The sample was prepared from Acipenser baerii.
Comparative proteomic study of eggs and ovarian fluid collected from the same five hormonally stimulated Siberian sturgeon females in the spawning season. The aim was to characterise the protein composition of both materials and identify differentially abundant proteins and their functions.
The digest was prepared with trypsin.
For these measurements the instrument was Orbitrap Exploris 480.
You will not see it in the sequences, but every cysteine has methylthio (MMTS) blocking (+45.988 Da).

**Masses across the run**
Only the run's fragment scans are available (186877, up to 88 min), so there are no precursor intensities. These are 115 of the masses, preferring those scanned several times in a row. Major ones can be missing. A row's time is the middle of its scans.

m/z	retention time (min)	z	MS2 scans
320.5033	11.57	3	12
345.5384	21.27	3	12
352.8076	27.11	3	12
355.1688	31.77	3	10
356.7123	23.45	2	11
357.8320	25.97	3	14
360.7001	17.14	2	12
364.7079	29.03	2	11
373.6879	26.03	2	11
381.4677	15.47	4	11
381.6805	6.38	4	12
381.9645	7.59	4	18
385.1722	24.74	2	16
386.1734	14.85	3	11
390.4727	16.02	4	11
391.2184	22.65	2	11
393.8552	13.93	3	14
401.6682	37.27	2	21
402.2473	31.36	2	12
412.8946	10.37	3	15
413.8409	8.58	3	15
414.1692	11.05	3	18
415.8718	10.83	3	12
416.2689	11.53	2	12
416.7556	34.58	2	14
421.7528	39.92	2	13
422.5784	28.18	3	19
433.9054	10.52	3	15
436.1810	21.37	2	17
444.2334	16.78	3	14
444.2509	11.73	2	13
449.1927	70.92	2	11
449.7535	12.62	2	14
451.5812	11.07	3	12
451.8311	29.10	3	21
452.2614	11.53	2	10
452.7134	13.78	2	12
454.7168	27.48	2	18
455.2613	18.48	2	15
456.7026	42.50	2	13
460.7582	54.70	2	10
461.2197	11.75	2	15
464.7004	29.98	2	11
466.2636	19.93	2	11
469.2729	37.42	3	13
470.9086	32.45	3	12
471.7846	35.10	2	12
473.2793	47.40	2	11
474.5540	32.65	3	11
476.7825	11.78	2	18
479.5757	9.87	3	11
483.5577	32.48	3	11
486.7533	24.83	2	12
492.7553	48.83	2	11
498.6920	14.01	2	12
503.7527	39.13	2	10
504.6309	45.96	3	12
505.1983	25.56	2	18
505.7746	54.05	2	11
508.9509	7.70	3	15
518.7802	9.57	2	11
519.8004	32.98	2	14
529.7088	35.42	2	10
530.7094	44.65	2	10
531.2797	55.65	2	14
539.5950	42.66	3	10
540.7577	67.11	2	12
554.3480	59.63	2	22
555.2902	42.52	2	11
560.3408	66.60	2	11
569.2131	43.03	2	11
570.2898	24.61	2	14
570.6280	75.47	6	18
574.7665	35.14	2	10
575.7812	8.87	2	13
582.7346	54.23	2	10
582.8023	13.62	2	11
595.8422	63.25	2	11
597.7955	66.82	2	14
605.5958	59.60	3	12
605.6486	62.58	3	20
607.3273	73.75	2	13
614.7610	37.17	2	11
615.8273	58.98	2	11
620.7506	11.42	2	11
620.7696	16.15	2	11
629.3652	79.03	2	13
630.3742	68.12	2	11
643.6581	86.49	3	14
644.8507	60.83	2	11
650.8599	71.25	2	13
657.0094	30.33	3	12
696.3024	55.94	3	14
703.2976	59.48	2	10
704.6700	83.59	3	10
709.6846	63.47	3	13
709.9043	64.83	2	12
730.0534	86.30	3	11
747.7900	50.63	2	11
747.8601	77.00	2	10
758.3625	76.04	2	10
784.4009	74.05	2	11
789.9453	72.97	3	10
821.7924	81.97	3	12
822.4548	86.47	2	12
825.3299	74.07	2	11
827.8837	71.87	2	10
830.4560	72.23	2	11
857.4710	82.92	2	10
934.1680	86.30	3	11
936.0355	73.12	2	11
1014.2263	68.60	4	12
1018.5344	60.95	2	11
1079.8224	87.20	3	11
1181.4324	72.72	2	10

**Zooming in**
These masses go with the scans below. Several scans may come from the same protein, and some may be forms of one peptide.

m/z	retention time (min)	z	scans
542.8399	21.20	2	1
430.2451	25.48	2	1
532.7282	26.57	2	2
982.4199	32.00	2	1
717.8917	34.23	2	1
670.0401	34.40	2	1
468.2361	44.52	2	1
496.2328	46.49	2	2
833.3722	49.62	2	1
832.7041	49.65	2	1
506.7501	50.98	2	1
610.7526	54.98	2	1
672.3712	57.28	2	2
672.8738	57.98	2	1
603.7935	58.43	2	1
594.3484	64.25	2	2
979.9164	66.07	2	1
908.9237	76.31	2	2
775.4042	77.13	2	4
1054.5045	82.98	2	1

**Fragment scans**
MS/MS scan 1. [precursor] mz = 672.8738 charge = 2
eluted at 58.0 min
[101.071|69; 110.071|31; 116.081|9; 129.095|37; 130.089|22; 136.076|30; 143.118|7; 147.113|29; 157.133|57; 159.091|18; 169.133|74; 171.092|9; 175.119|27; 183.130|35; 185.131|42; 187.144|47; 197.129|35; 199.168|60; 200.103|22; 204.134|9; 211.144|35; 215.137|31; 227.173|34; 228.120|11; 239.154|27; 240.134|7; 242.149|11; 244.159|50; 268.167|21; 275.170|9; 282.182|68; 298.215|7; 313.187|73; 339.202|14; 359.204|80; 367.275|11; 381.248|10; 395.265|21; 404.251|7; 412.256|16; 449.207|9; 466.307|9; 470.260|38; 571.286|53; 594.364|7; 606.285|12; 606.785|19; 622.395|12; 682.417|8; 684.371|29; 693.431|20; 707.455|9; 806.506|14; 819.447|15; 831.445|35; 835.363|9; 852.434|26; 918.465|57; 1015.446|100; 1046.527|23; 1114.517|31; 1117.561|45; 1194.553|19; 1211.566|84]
Proposed sequence: LLAQSFLPDPSR via the M+1 peak
How sure: high, 99%
Protein: Elongation factor Ts, mitochondrial (EOD39_17237, A0A444V3X3, Acipenser ruthenus)
Labelled peaks:
175.119,y1
359.204,y3
571.286,y5
684.371,y6
831.445,y7
918.465,y8
1046.527,y9
1117.561,y10
227.173,b2
298.215,b3
313.187,int LAQ
101.071,immonium Q

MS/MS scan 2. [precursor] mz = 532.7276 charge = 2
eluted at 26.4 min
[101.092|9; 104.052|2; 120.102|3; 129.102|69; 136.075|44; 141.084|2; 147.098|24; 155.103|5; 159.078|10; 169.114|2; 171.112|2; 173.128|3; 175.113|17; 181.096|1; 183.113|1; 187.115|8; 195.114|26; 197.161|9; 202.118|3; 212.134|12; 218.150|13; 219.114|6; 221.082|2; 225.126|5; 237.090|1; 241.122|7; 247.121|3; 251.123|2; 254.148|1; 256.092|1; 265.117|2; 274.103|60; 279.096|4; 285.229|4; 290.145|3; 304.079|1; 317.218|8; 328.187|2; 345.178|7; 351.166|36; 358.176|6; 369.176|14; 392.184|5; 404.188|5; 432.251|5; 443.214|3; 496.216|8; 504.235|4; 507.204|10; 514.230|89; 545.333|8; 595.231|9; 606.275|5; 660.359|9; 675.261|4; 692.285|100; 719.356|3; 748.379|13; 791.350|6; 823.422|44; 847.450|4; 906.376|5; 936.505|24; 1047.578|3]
Proposed sequence: TGDVPGCVDR
How sure: high, 99%
Protein: IgGFc-binding protein-like isoform X1 (FCGBP, A0AAD8FTB8, Acipenser oxyrinchus)
Labelled peaks:
290.145,y2
595.231,y5
692.285,y6
791.350,y7
906.376,y8
159.078,b2
274.103,b3
675.261,y6-NH3
256.092,b3-H2O
254.148,int VPG
304.079,int PGC
369.176,int GDVP
Further peaks fit a co-eluting peptide: KLYDIDVAK, 2+, precursor 532.80. Ions: y2 218.150, y3 317.218, y6 660.359, y7 823.422, b7 847.450, y8 936.505

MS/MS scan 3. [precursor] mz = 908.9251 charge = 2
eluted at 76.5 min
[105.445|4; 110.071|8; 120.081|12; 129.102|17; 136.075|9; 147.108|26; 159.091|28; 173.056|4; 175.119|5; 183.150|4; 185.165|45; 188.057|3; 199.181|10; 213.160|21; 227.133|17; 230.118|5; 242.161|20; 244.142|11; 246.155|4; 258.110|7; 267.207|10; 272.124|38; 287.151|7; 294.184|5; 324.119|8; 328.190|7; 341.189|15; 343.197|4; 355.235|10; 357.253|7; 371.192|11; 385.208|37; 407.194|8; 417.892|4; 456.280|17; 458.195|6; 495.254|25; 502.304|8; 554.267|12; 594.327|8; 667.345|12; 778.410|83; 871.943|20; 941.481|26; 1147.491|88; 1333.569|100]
Proposed sequence: LVDGVWGCYPSVNSFK
How sure: high, 99%
Protein: IgGFc-binding protein-like isoform X1 (FCGBP, A0AAD8FTB8, Acipenser oxyrinchus)
Labelled peaks:
294.184,y2
495.254,y4
594.327,y5
778.410,y7
941.481,y8
1147.491,y10
1333.569,y11
213.160,b2
328.190,b3
385.208,b4
129.102,y1-H2O
185.165,a2
173.056,int DG
272.124,int VDG
371.192,int VDGV
120.081,immonium F
136.075,immonium Y
159.091,immonium W

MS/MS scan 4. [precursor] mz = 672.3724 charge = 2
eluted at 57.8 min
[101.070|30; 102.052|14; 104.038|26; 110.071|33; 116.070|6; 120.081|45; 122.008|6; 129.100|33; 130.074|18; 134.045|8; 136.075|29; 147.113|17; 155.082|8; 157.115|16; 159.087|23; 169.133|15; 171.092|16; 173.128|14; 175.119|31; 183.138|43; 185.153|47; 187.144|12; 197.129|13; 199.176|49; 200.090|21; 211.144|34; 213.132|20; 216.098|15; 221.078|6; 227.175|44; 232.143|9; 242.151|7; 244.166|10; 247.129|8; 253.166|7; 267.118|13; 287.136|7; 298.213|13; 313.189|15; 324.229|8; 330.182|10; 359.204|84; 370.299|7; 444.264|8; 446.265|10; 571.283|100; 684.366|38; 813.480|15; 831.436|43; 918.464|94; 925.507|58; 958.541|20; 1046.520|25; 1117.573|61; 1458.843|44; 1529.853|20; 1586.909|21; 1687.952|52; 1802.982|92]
Proposed sequence: LLAQSFLPDPSR
How sure: high, 99%
Protein: Elongation factor Ts, mitochondrial (EOD39_17237, A0A444V3X3, Acipenser ruthenus)
Labelled peaks:
175.119,y1
359.204,y3
571.283,y5
684.366,y6
831.436,y7
918.464,y8
1046.520,y9
1117.573,y10
227.175,b2
298.213,b3
287.136,int AQS
313.189,int LAQ
101.070,immonium Q
120.081,immonium F

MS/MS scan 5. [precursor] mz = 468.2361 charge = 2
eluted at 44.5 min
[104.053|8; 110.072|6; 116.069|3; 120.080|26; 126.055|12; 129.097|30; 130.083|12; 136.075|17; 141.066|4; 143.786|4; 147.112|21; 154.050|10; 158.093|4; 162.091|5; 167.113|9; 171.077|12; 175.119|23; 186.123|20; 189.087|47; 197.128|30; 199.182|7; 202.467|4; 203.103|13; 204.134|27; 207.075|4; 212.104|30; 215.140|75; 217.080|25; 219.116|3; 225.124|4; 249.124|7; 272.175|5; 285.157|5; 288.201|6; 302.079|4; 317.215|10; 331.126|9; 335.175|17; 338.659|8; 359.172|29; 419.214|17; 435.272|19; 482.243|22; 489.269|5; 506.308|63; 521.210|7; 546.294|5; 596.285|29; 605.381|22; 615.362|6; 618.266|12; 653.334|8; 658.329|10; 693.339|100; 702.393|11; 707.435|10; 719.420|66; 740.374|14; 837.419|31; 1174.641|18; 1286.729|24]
Proposed sequence: ELPNFMGK
How sure: high, 98%
Protein: Protein S100-G-like (S100A4, A0AAD8FRL9, Acipenser oxyrinchus)
Labelled peaks:
147.112,y1
204.134,y2
335.175,y3
482.243,y4
596.285,y5
693.339,y6
186.123,y2-H2O
338.659,y6-NH3++
225.124,b2-H2O
215.140,a2
359.172,int PNF
104.053,immonium M
120.080,immonium F
Further peaks fit a co-eluting peptide: SENVAFLR, 2+, precursor 468.25. Ions: y1 175.119, b2 217.080, y2 288.201, b3 331.126, y3 435.272, y4 506.308, y5 605.381, y6 719.420

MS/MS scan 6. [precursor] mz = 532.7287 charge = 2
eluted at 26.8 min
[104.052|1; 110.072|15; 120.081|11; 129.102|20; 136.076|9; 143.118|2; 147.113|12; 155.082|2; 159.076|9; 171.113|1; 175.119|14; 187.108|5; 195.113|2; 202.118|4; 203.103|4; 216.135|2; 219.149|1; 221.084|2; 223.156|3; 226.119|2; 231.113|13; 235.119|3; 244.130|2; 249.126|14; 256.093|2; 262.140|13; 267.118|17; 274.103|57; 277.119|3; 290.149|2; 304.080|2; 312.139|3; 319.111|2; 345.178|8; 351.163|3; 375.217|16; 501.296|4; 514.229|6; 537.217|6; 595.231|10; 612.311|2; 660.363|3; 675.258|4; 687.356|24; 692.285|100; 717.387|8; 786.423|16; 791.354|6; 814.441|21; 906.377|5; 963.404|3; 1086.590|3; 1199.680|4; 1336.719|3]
Same precursor as scan 2 and at about the same time. Shared peaks include that scan's b2, b3, y2, y5, y6, y7 and y8.
Proposed sequence: TGDVPGCVDR
How sure: high, 99%
Protein: IgGFc-binding protein-like isoform X1 (FCGBP, A0AAD8FTB8, Acipenser oxyrinchus)
Labelled peaks:
175.119,y1
290.149,y2
595.231,y5
692.285,y6
791.354,y7
906.377,y8
963.404,y9
159.076,b2
274.103,b3
675.258,y6-NH3
256.093,b3-H2O
155.082,int PG
304.080,int PGC

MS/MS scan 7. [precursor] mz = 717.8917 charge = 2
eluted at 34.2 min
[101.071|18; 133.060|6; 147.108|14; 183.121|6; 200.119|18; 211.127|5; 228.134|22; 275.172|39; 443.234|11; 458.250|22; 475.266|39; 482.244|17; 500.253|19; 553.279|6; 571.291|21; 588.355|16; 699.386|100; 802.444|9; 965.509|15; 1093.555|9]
Proposed sequence: INIQYNTAQQLK via the M+1 peak
How sure: fairly high, 90%
Protein: IgGFc-binding protein-like isoform X1 (FCGBP, A0AAD8FTB8, Acipenser oxyrinchus)
Labelled peaks:
802.444,y7
965.509,y8
1093.555,y9
228.134,b2
101.071,immonium Q

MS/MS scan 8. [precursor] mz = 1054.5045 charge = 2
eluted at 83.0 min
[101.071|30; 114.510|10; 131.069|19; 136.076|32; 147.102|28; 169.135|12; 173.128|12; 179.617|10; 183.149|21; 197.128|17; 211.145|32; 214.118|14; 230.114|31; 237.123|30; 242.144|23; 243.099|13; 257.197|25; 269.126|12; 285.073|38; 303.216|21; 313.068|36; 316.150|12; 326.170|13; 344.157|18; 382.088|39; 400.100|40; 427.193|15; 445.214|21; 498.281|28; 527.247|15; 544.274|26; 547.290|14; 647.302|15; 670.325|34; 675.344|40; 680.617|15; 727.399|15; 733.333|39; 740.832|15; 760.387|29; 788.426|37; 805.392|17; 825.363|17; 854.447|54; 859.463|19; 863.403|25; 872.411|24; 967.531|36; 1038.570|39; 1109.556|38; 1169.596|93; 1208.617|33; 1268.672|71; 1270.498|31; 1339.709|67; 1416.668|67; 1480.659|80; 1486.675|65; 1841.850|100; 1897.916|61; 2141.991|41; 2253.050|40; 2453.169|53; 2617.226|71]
Proposed sequence: ESDYSWAVMAIAIGDHSVR via the M+1 peak
How sure: fairly high, 90%
Protein: IgGFc-binding protein-like isoform X1 (FCGBP, A0AAD8FTB8, Acipenser oxyrinchus)
Labelled peaks:
498.281,y4
670.325,y6
854.447,y8
967.531,y9
1038.570,y10
1169.596,y11
1268.672,y12
1339.709,y13
136.076,immonium Y

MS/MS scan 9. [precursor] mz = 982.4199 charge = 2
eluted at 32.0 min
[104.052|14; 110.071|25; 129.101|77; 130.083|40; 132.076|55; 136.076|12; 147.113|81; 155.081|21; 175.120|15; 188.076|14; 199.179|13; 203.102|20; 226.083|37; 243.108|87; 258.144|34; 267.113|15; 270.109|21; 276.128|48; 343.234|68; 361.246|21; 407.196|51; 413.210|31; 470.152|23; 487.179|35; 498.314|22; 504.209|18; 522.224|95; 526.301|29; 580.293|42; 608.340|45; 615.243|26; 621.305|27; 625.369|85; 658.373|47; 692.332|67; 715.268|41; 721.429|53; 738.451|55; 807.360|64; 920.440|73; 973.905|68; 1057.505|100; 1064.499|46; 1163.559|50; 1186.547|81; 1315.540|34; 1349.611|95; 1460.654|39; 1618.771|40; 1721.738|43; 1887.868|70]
Proposed sequence: NQDEQYEHLDAVDMEK
How sure: high, 99%
Protein: Heat shock 70 kDa protein 4-like (HSPA4, A0AAD8CYM4, Acipenser oxyrinchus)
Labelled peaks:
147.113,y1
407.196,y3
522.224,y4
692.332,y6
807.360,y7
920.440,y8
1057.505,y9
1186.547,y10
1349.611,y11
1721.738,y14
243.108,b2
487.179,b4
615.243,b5
129.101,y1-H2O
258.144,y2-H2O
504.209,y4-H2O
1460.654,y12-NH3
226.083,b2-NH3
470.152,b4-NH3
973.905,precursor-NH3++
104.052,immonium M
110.071,immonium H
136.076,immonium Y

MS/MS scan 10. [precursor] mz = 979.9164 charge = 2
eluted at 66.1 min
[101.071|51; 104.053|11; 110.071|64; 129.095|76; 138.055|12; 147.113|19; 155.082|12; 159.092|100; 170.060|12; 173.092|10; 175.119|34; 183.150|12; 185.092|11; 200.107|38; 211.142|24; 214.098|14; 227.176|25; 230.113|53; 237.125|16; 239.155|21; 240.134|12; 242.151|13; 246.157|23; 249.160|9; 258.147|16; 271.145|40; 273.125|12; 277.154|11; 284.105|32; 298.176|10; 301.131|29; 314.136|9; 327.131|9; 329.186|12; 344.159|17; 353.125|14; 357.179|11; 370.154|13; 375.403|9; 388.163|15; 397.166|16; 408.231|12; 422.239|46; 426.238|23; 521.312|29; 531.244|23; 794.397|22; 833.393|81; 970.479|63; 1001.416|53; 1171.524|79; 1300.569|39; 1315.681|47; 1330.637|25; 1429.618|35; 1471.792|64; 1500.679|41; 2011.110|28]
Proposed sequence: WNSAAEEGLSDCEVFQK
How sure: high, 99%
Protein: Heat shock 70 kDa protein 4-like (HSPA4, A0AAD8CYM4, Acipenser oxyrinchus)
Labelled peaks:
147.113,y1
422.239,y3
521.312,y4
1001.416,y8
1171.524,y10
1300.569,y11
1429.618,y12
301.131,b2
388.163,b3
258.147,y2-NH3
284.105,b2-NH3
370.154,b3-H2O
230.113,int SAA
344.159,int NSAA
101.071,immonium Q
159.092,immonium W

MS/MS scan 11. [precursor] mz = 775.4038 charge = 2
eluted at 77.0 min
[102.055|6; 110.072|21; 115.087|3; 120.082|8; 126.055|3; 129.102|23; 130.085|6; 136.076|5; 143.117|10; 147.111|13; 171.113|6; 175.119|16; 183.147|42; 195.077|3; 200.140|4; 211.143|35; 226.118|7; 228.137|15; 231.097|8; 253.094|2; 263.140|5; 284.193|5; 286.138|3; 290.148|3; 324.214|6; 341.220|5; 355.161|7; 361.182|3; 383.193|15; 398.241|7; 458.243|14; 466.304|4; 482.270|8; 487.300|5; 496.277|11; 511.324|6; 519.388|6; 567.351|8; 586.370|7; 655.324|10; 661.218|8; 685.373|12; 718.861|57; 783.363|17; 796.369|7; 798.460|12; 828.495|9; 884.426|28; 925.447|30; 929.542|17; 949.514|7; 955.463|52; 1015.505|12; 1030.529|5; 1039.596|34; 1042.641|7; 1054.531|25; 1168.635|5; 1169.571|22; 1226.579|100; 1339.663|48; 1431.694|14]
Proposed sequence: LPIGDVATQFFADR
How sure: high, 99%
Protein: T-complex protein 1 subunit eta (CCT7, A0AAD8GIR5, Acipenser oxyrinchus)
Labelled peaks:
175.119,y1
290.148,y2
361.182,y3
655.324,y5
884.426,y7
955.463,y8
1054.531,y9
1226.579,y11
1339.663,y12
718.861,y13++
211.143,b2
496.277,b5
183.147,a2
143.117,int IG-CO
171.113,int IG
286.138,int IGD
383.193,int PIGD
120.082,immonium F

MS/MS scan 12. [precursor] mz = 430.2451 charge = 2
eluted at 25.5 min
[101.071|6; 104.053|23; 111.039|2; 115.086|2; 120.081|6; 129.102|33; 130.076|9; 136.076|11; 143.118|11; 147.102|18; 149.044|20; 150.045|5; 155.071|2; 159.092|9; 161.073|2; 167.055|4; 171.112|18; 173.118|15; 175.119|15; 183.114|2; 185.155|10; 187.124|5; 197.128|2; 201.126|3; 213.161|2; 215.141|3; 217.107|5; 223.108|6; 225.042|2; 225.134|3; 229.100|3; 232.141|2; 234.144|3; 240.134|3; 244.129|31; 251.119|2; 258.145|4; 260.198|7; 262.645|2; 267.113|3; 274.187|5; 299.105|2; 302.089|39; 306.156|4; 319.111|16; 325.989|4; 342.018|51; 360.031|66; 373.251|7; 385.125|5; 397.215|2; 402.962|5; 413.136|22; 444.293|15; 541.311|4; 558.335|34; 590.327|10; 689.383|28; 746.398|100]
Proposed sequence: IGMNAVVR
How sure: high, 99%
Protein: IgGFc-binding protein-like isoform X1 (FCGBP, A0AAD8FTB8, Acipenser oxyrinchus)
Labelled peaks:
175.119,y1
274.187,y2
444.293,y4
558.335,y5
689.383,y6
746.398,y7
171.112,b2
541.311,y5-NH3
143.118,a2
104.053,immonium M

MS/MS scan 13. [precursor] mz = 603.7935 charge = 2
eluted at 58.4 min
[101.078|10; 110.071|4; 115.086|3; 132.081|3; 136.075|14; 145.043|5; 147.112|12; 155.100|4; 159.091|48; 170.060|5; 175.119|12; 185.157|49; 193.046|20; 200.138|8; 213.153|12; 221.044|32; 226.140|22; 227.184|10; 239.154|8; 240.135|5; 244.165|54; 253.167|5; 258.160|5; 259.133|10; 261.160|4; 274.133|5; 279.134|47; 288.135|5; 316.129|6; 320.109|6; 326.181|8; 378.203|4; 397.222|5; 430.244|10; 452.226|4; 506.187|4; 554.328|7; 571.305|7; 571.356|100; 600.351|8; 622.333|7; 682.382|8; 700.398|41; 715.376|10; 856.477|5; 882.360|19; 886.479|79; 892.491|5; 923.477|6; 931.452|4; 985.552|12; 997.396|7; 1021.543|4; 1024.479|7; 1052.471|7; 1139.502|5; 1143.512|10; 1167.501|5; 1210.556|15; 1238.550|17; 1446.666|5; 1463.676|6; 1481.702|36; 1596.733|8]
Proposed sequence: ACVWEPSIVR via the M+1 peak
How sure: high, 99%
Protein: T-complex protein 1 subunit eta (CCT7, A0AAD8GIR5, Acipenser oxyrinchus)
Labelled peaks:
175.119,y1
571.356,y5
700.398,y6
886.479,y7
985.552,y8
221.044,b2
320.109,b3
506.187,b4
554.328,y5-NH3
682.382,y6-H2O
193.046,a2
288.135,int WE-CO
316.129,int WE
159.091,immonium W

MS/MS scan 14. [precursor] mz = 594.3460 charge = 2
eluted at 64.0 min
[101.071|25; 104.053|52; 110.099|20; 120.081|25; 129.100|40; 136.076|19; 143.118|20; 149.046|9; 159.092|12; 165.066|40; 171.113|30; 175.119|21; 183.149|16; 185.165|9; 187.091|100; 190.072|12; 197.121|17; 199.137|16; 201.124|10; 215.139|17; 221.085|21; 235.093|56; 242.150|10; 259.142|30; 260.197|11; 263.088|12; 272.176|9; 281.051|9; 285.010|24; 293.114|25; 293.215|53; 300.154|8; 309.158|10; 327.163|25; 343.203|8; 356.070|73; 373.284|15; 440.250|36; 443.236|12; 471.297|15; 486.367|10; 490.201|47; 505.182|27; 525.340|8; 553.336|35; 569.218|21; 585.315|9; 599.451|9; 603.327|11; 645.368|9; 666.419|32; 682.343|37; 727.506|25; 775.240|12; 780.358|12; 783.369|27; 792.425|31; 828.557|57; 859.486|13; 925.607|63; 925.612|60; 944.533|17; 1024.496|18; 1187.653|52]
Proposed sequence: MMPTQIILLK
How sure: high, 99%
Protein: T-complex protein 1 subunit eta (CCT7, A0AAD8GIR5, Acipenser oxyrinchus)
Labelled peaks:
260.197,y2
373.284,y3
486.367,y4
599.451,y5
727.506,y6
828.557,y7
925.607,y8
263.088,b2
235.093,a2
101.071,immonium Q
104.053,immonium M

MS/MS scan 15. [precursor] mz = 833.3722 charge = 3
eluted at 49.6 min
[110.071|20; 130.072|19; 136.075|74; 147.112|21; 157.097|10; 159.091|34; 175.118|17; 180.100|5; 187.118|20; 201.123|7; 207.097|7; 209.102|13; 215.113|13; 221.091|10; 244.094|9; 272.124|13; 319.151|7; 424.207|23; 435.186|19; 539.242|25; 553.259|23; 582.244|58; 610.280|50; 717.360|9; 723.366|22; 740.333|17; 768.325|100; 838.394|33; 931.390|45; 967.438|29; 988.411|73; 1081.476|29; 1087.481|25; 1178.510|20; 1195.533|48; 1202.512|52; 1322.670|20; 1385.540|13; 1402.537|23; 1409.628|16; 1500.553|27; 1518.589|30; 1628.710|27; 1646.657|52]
Proposed sequence: HAQGGMWYGVDVNNEDIADNYK via the M+2 peak
How sure: high, 99%
Protein: a variant or close relative of T-complex protein 1 subunit eta (CCT7, A0AAD8GIR5, Acipenser oxyrinchus)
Labelled peaks:
147.112,y1
539.242,y4
610.280,y5
723.366,y6
838.394,y7
967.438,y8
1081.476,y9
1195.533,y10
1409.628,y12
209.102,b2
582.244,b6
768.325,b7
931.390,b8
988.411,b9
1087.481,b10
1202.512,b11
1178.510,y10-NH3
319.151,b3-H2O
740.333,a7
157.097,int GV
221.091,int YG
244.094,int NE
272.124,int GVD
435.186,int YGVD
110.071,immonium H
136.075,immonium Y
159.091,immonium W

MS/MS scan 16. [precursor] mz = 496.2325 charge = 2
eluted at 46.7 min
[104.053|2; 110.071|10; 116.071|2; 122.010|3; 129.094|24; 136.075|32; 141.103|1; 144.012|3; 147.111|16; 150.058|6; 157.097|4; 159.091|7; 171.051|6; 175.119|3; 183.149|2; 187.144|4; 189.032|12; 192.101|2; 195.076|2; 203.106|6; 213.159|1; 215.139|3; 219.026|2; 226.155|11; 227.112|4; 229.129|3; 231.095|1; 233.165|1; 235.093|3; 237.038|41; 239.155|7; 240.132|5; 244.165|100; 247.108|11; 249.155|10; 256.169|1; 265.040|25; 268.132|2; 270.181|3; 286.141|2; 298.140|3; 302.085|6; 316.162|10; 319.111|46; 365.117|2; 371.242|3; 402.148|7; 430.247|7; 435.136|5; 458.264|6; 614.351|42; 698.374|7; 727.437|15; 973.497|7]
Proposed sequence: DCLGVVDPK
How sure: high, 99%
Protein: IgGFc-binding protein-like isoform X1 (FCGBP, A0AAD8FTB8, Acipenser oxyrinchus)
Labelled peaks:
147.111,y1
244.165,y2
458.264,y4
614.351,y6
727.437,y7
435.136,b4
226.155,y2-H2O
237.038,a2
157.097,int GV
270.181,int LGV

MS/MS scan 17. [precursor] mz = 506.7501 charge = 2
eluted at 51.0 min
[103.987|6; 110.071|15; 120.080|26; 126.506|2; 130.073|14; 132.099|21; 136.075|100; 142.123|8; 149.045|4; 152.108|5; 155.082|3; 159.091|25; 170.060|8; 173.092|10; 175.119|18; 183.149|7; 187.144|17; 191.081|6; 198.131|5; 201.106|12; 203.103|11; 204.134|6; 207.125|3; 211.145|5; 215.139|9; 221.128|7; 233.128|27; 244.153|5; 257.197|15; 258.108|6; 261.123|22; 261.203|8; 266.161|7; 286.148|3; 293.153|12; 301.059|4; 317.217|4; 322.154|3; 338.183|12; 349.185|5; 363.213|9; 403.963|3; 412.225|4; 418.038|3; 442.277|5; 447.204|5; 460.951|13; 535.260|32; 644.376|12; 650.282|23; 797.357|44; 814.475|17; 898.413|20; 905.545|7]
Proposed sequence: LTFDWSSR via the M+1 peak
How sure: high, 99%
Protein: IgGFc-binding protein-like isoform X1 (FCGBP, A0AAD8FTB8, Acipenser oxyrinchus)
Labelled peaks:
175.119,y1
349.185,y3
535.260,y4
650.282,y5
797.357,y6
898.413,y7
215.139,b2
187.144,a2
120.080,immonium F
159.091,immonium W

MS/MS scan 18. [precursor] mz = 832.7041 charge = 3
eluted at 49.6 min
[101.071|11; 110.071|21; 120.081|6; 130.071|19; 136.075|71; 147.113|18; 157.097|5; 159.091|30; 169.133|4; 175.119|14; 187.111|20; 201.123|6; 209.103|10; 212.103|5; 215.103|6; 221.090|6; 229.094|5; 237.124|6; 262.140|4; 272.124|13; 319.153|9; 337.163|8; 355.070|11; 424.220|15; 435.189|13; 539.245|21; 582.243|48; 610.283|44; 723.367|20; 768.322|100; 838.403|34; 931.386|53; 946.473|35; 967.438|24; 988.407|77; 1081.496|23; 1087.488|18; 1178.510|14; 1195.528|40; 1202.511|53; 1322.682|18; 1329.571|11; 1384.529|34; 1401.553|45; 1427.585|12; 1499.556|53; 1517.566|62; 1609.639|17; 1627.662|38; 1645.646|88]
Proposed sequence: HAQGGMWYGVDVNNEDIADNYK
How sure: high, 99%
Protein: a variant or close relative of T-complex protein 1 subunit eta (CCT7, A0AAD8GIR5, Acipenser oxyrinchus)
Labelled peaks:
147.113,y1
424.220,y3
539.245,y4
610.283,y5
723.367,y6
838.403,y7
967.438,y8
1081.496,y9
1195.528,y10
209.103,b2
337.163,b3
582.243,b6
768.322,b7
931.386,b8
988.407,b9
1087.488,b10
1202.511,b11
1178.510,y10-NH3
319.153,b3-H2O
157.097,int GV
215.103,int VD
229.094,int NN
272.124,int GVD
435.189,int YGVD
101.071,immonium Q
110.071,immonium H
136.075,immonium Y
159.091,immonium W

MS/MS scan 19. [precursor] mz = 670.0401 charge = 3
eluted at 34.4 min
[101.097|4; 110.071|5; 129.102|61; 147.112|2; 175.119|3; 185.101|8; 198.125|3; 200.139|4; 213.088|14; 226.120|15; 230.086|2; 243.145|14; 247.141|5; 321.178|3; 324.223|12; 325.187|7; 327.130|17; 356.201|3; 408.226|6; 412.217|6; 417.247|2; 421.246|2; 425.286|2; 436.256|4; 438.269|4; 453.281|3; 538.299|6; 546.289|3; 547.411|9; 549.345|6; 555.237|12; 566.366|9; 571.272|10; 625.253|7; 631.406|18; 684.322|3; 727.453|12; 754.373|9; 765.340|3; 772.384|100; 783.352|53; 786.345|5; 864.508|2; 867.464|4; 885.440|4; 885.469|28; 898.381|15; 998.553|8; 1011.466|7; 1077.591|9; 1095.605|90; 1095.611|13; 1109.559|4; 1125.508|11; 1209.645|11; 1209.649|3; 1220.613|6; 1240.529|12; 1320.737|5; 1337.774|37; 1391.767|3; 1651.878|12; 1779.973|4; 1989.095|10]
Proposed sequence: QVKPYVEEGLHPQTIIR via the M+1 peak
How sure: medium, 70%
Protein: a variant or close relative of T-complex protein 1 subunit eta (CCT7, A0AAD8GIR5, Acipenser oxyrinchus), if the peptide is right
Labelled peaks:
175.119,y1
864.508,y7
1391.767,y12
1651.878,y14
1779.973,y15
453.281,b4
436.256,b4-NH3
200.139,a2
425.286,a4
110.071,immonium H

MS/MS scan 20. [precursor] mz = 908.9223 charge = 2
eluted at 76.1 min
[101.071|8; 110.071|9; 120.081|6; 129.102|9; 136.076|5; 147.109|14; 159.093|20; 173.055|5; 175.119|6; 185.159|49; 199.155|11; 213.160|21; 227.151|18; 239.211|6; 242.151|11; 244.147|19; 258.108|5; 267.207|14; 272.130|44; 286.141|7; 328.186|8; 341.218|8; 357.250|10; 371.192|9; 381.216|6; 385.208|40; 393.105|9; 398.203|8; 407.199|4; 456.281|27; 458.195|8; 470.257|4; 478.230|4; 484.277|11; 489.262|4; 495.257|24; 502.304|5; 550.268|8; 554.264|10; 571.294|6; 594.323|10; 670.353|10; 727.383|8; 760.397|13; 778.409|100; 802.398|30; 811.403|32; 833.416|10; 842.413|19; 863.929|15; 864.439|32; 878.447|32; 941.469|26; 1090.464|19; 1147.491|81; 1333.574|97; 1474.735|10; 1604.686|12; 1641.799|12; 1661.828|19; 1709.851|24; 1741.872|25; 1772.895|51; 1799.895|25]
The same precursor as scan 3 and at about the same time. The peaks in common include scan 3's b3, b4, y4, y5, y7, y8, y10 and y11.
Proposed sequence: LVDGVWGCYPSVNSFK
How sure: high, 99%
Protein: IgGFc-binding protein-like isoform X1 (FCGBP, A0AAD8FTB8, Acipenser oxyrinchus)
Labelled peaks:
381.216,y3
495.257,y4
594.323,y5
778.409,y7
941.469,y8
1090.464,y9
1147.491,y10
1333.574,y11
1604.686,y14
213.160,b2
328.186,b3
385.208,b4
484.277,b5
670.353,b6
727.383,b7
129.102,y1-H2O
478.230,y4-NH3
760.397,y7-H2O
456.281,a5
173.055,int DG
371.192,int VDGV
393.105,int WGC
398.203,int PSVN
120.081,immonium F
136.076,immonium Y
159.093,immonium W

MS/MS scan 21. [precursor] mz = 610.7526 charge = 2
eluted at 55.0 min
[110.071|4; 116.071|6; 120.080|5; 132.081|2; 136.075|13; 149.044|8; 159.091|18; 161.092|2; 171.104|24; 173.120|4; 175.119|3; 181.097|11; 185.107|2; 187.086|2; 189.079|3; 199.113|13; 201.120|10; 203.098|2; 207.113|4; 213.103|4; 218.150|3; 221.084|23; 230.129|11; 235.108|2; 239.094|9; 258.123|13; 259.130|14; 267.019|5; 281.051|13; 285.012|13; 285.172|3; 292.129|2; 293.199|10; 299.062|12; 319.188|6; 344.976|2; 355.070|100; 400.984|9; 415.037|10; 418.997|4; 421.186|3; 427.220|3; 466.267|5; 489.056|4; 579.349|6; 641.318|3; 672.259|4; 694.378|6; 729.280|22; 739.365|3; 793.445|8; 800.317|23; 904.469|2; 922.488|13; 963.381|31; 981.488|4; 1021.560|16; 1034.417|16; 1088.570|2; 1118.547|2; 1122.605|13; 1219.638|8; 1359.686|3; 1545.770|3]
Proposed sequence: WAYAGSGFCGR
How sure: high, 99%
Protein: IgGFc-binding protein-like isoform X1 (FCGBP, A0AAD8FTB8, Acipenser oxyrinchus)
Labelled peaks:
175.119,y1
672.259,y6
729.280,y7
800.317,y8
963.381,y9
1034.417,y10
258.123,b2
421.186,b3
230.129,a2
292.129,int YAG
120.080,immonium F
136.075,immonium Y
159.091,immonium W

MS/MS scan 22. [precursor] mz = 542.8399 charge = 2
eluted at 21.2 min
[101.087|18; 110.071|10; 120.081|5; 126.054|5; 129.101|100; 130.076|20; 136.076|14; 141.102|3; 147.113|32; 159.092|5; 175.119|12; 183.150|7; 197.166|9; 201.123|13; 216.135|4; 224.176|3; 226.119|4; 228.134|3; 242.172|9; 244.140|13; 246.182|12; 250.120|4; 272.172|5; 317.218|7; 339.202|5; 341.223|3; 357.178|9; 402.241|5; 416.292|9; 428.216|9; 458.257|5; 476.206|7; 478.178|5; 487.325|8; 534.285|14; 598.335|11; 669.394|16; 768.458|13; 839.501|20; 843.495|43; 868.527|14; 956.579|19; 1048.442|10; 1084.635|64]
Proposed sequence: KINEIAVAVK
How sure: high, 99%
Protein: T-complex protein 1 subunit eta (CCT7, A0AAD8GIR5, Acipenser oxyrinchus)
Labelled peaks:
147.113,y1
246.182,y2
317.218,y3
487.325,y5
843.495,y8
956.579,y9
669.394,b6
768.458,b7
839.501,b8
129.101,y1-H2O
224.176,b2-H2O
339.202,b3-NH3
357.178,int INE
428.216,int NEIA

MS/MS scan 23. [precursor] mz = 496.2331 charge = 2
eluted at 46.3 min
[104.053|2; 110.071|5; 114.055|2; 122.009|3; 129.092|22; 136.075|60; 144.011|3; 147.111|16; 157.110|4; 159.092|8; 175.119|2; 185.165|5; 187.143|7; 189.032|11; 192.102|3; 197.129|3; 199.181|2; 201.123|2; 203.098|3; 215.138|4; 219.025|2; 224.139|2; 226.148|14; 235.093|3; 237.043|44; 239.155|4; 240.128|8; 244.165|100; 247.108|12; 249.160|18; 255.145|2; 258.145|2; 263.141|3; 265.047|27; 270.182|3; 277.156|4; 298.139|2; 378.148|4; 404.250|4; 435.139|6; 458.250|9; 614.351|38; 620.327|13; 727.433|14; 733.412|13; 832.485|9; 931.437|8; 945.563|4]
Same precursor as scan 16 and at about the same time. Recurring here: scan 16's b4, y1, y2, y6 and y7.
Proposed sequence: DCLGVVDPK
How sure: fairly high, 95%
Protein: IgGFc-binding protein-like isoform X1 (FCGBP, A0AAD8FTB8, Acipenser oxyrinchus)
Labelled peaks:
147.111,y1
244.165,y2
614.351,y6
727.433,y7
435.139,b4
270.182,int LGV

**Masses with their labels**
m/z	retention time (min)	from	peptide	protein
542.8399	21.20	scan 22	KINEIAVAVK	CCT7
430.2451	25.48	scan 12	IGMNAVVR	FCGBP
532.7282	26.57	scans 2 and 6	TGDVPGCVDR	FCGBP
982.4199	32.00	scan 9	NQDEQYEHLDAVDMEK	HSPA4
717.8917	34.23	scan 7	INIQYNTAQQLK via the M+1 peak	FCGBP
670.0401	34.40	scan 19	QVKPYVEEGLHPQTIIR via the M+1 peak (uncertain)	a variant or close relative of CCT7, if the peptide is right
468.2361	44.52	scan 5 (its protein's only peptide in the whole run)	ELPNFMGK	S100A4 (rests on one peptide)
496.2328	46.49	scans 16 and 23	DCLGVVDPK	FCGBP
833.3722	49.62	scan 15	HAQGGMWYGVDVNNEDIADNYK via the M+2 peak	a variant or close relative of CCT7
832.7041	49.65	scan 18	HAQGGMWYGVDVNNEDIADNYK	a variant or close relative of CCT7
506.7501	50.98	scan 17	LTFDWSSR via the M+1 peak	FCGBP
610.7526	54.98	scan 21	WAYAGSGFCGR	FCGBP
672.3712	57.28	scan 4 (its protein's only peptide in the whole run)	LLAQSFLPDPSR	Elongation factor Ts, mitochondrial (A0A444V3X3) (rests on one peptide)
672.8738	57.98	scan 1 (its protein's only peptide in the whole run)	LLAQSFLPDPSR via the M+1 peak	Elongation factor Ts, mitochondrial (A0A444V3X3) (rests on one peptide)
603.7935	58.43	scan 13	ACVWEPSIVR via the M+1 peak	CCT7
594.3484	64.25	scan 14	MMPTQIILLK	CCT7
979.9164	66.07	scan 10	WNSAAEEGLSDCEVFQK	HSPA4
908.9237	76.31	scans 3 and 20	LVDGVWGCYPSVNSFK	FCGBP
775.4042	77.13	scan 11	LPIGDVATQFFADR	CCT7
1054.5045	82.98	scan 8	ESDYSWAVMAIAIGDHSVR via the M+1 peak	FCGBP

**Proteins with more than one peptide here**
- Scans 2, 3, 6, 7, 8, 12, 16, 17, 20, 21 and 23: 8 peptides of IgGFc-binding protein-like isoform X1 (FCGBP, A0AAD8FTB8, Acipenser oxyrinchus). These scans cover residues 150-161, 263-281, 386-401, 504-511, 518-525, 573-582, 596-606 and 616-624 of its 683 residues.
- Scans 9 and 10: 2 peptides of Heat shock 70 kDa protein 4-like (HSPA4, A0AAD8CYM4, Acipenser oxyrinchus). These scans cover residues 406-422 and 722-737 of its 849 residues.
- Scans 11, 13, 14, 15, 18 and 22: 5 peptides of T-complex protein 1 subunit eta (CCT7, A0AAD8GIR5, Acipenser oxyrinchus) or of its close relatives. Scan 19 may belong here too.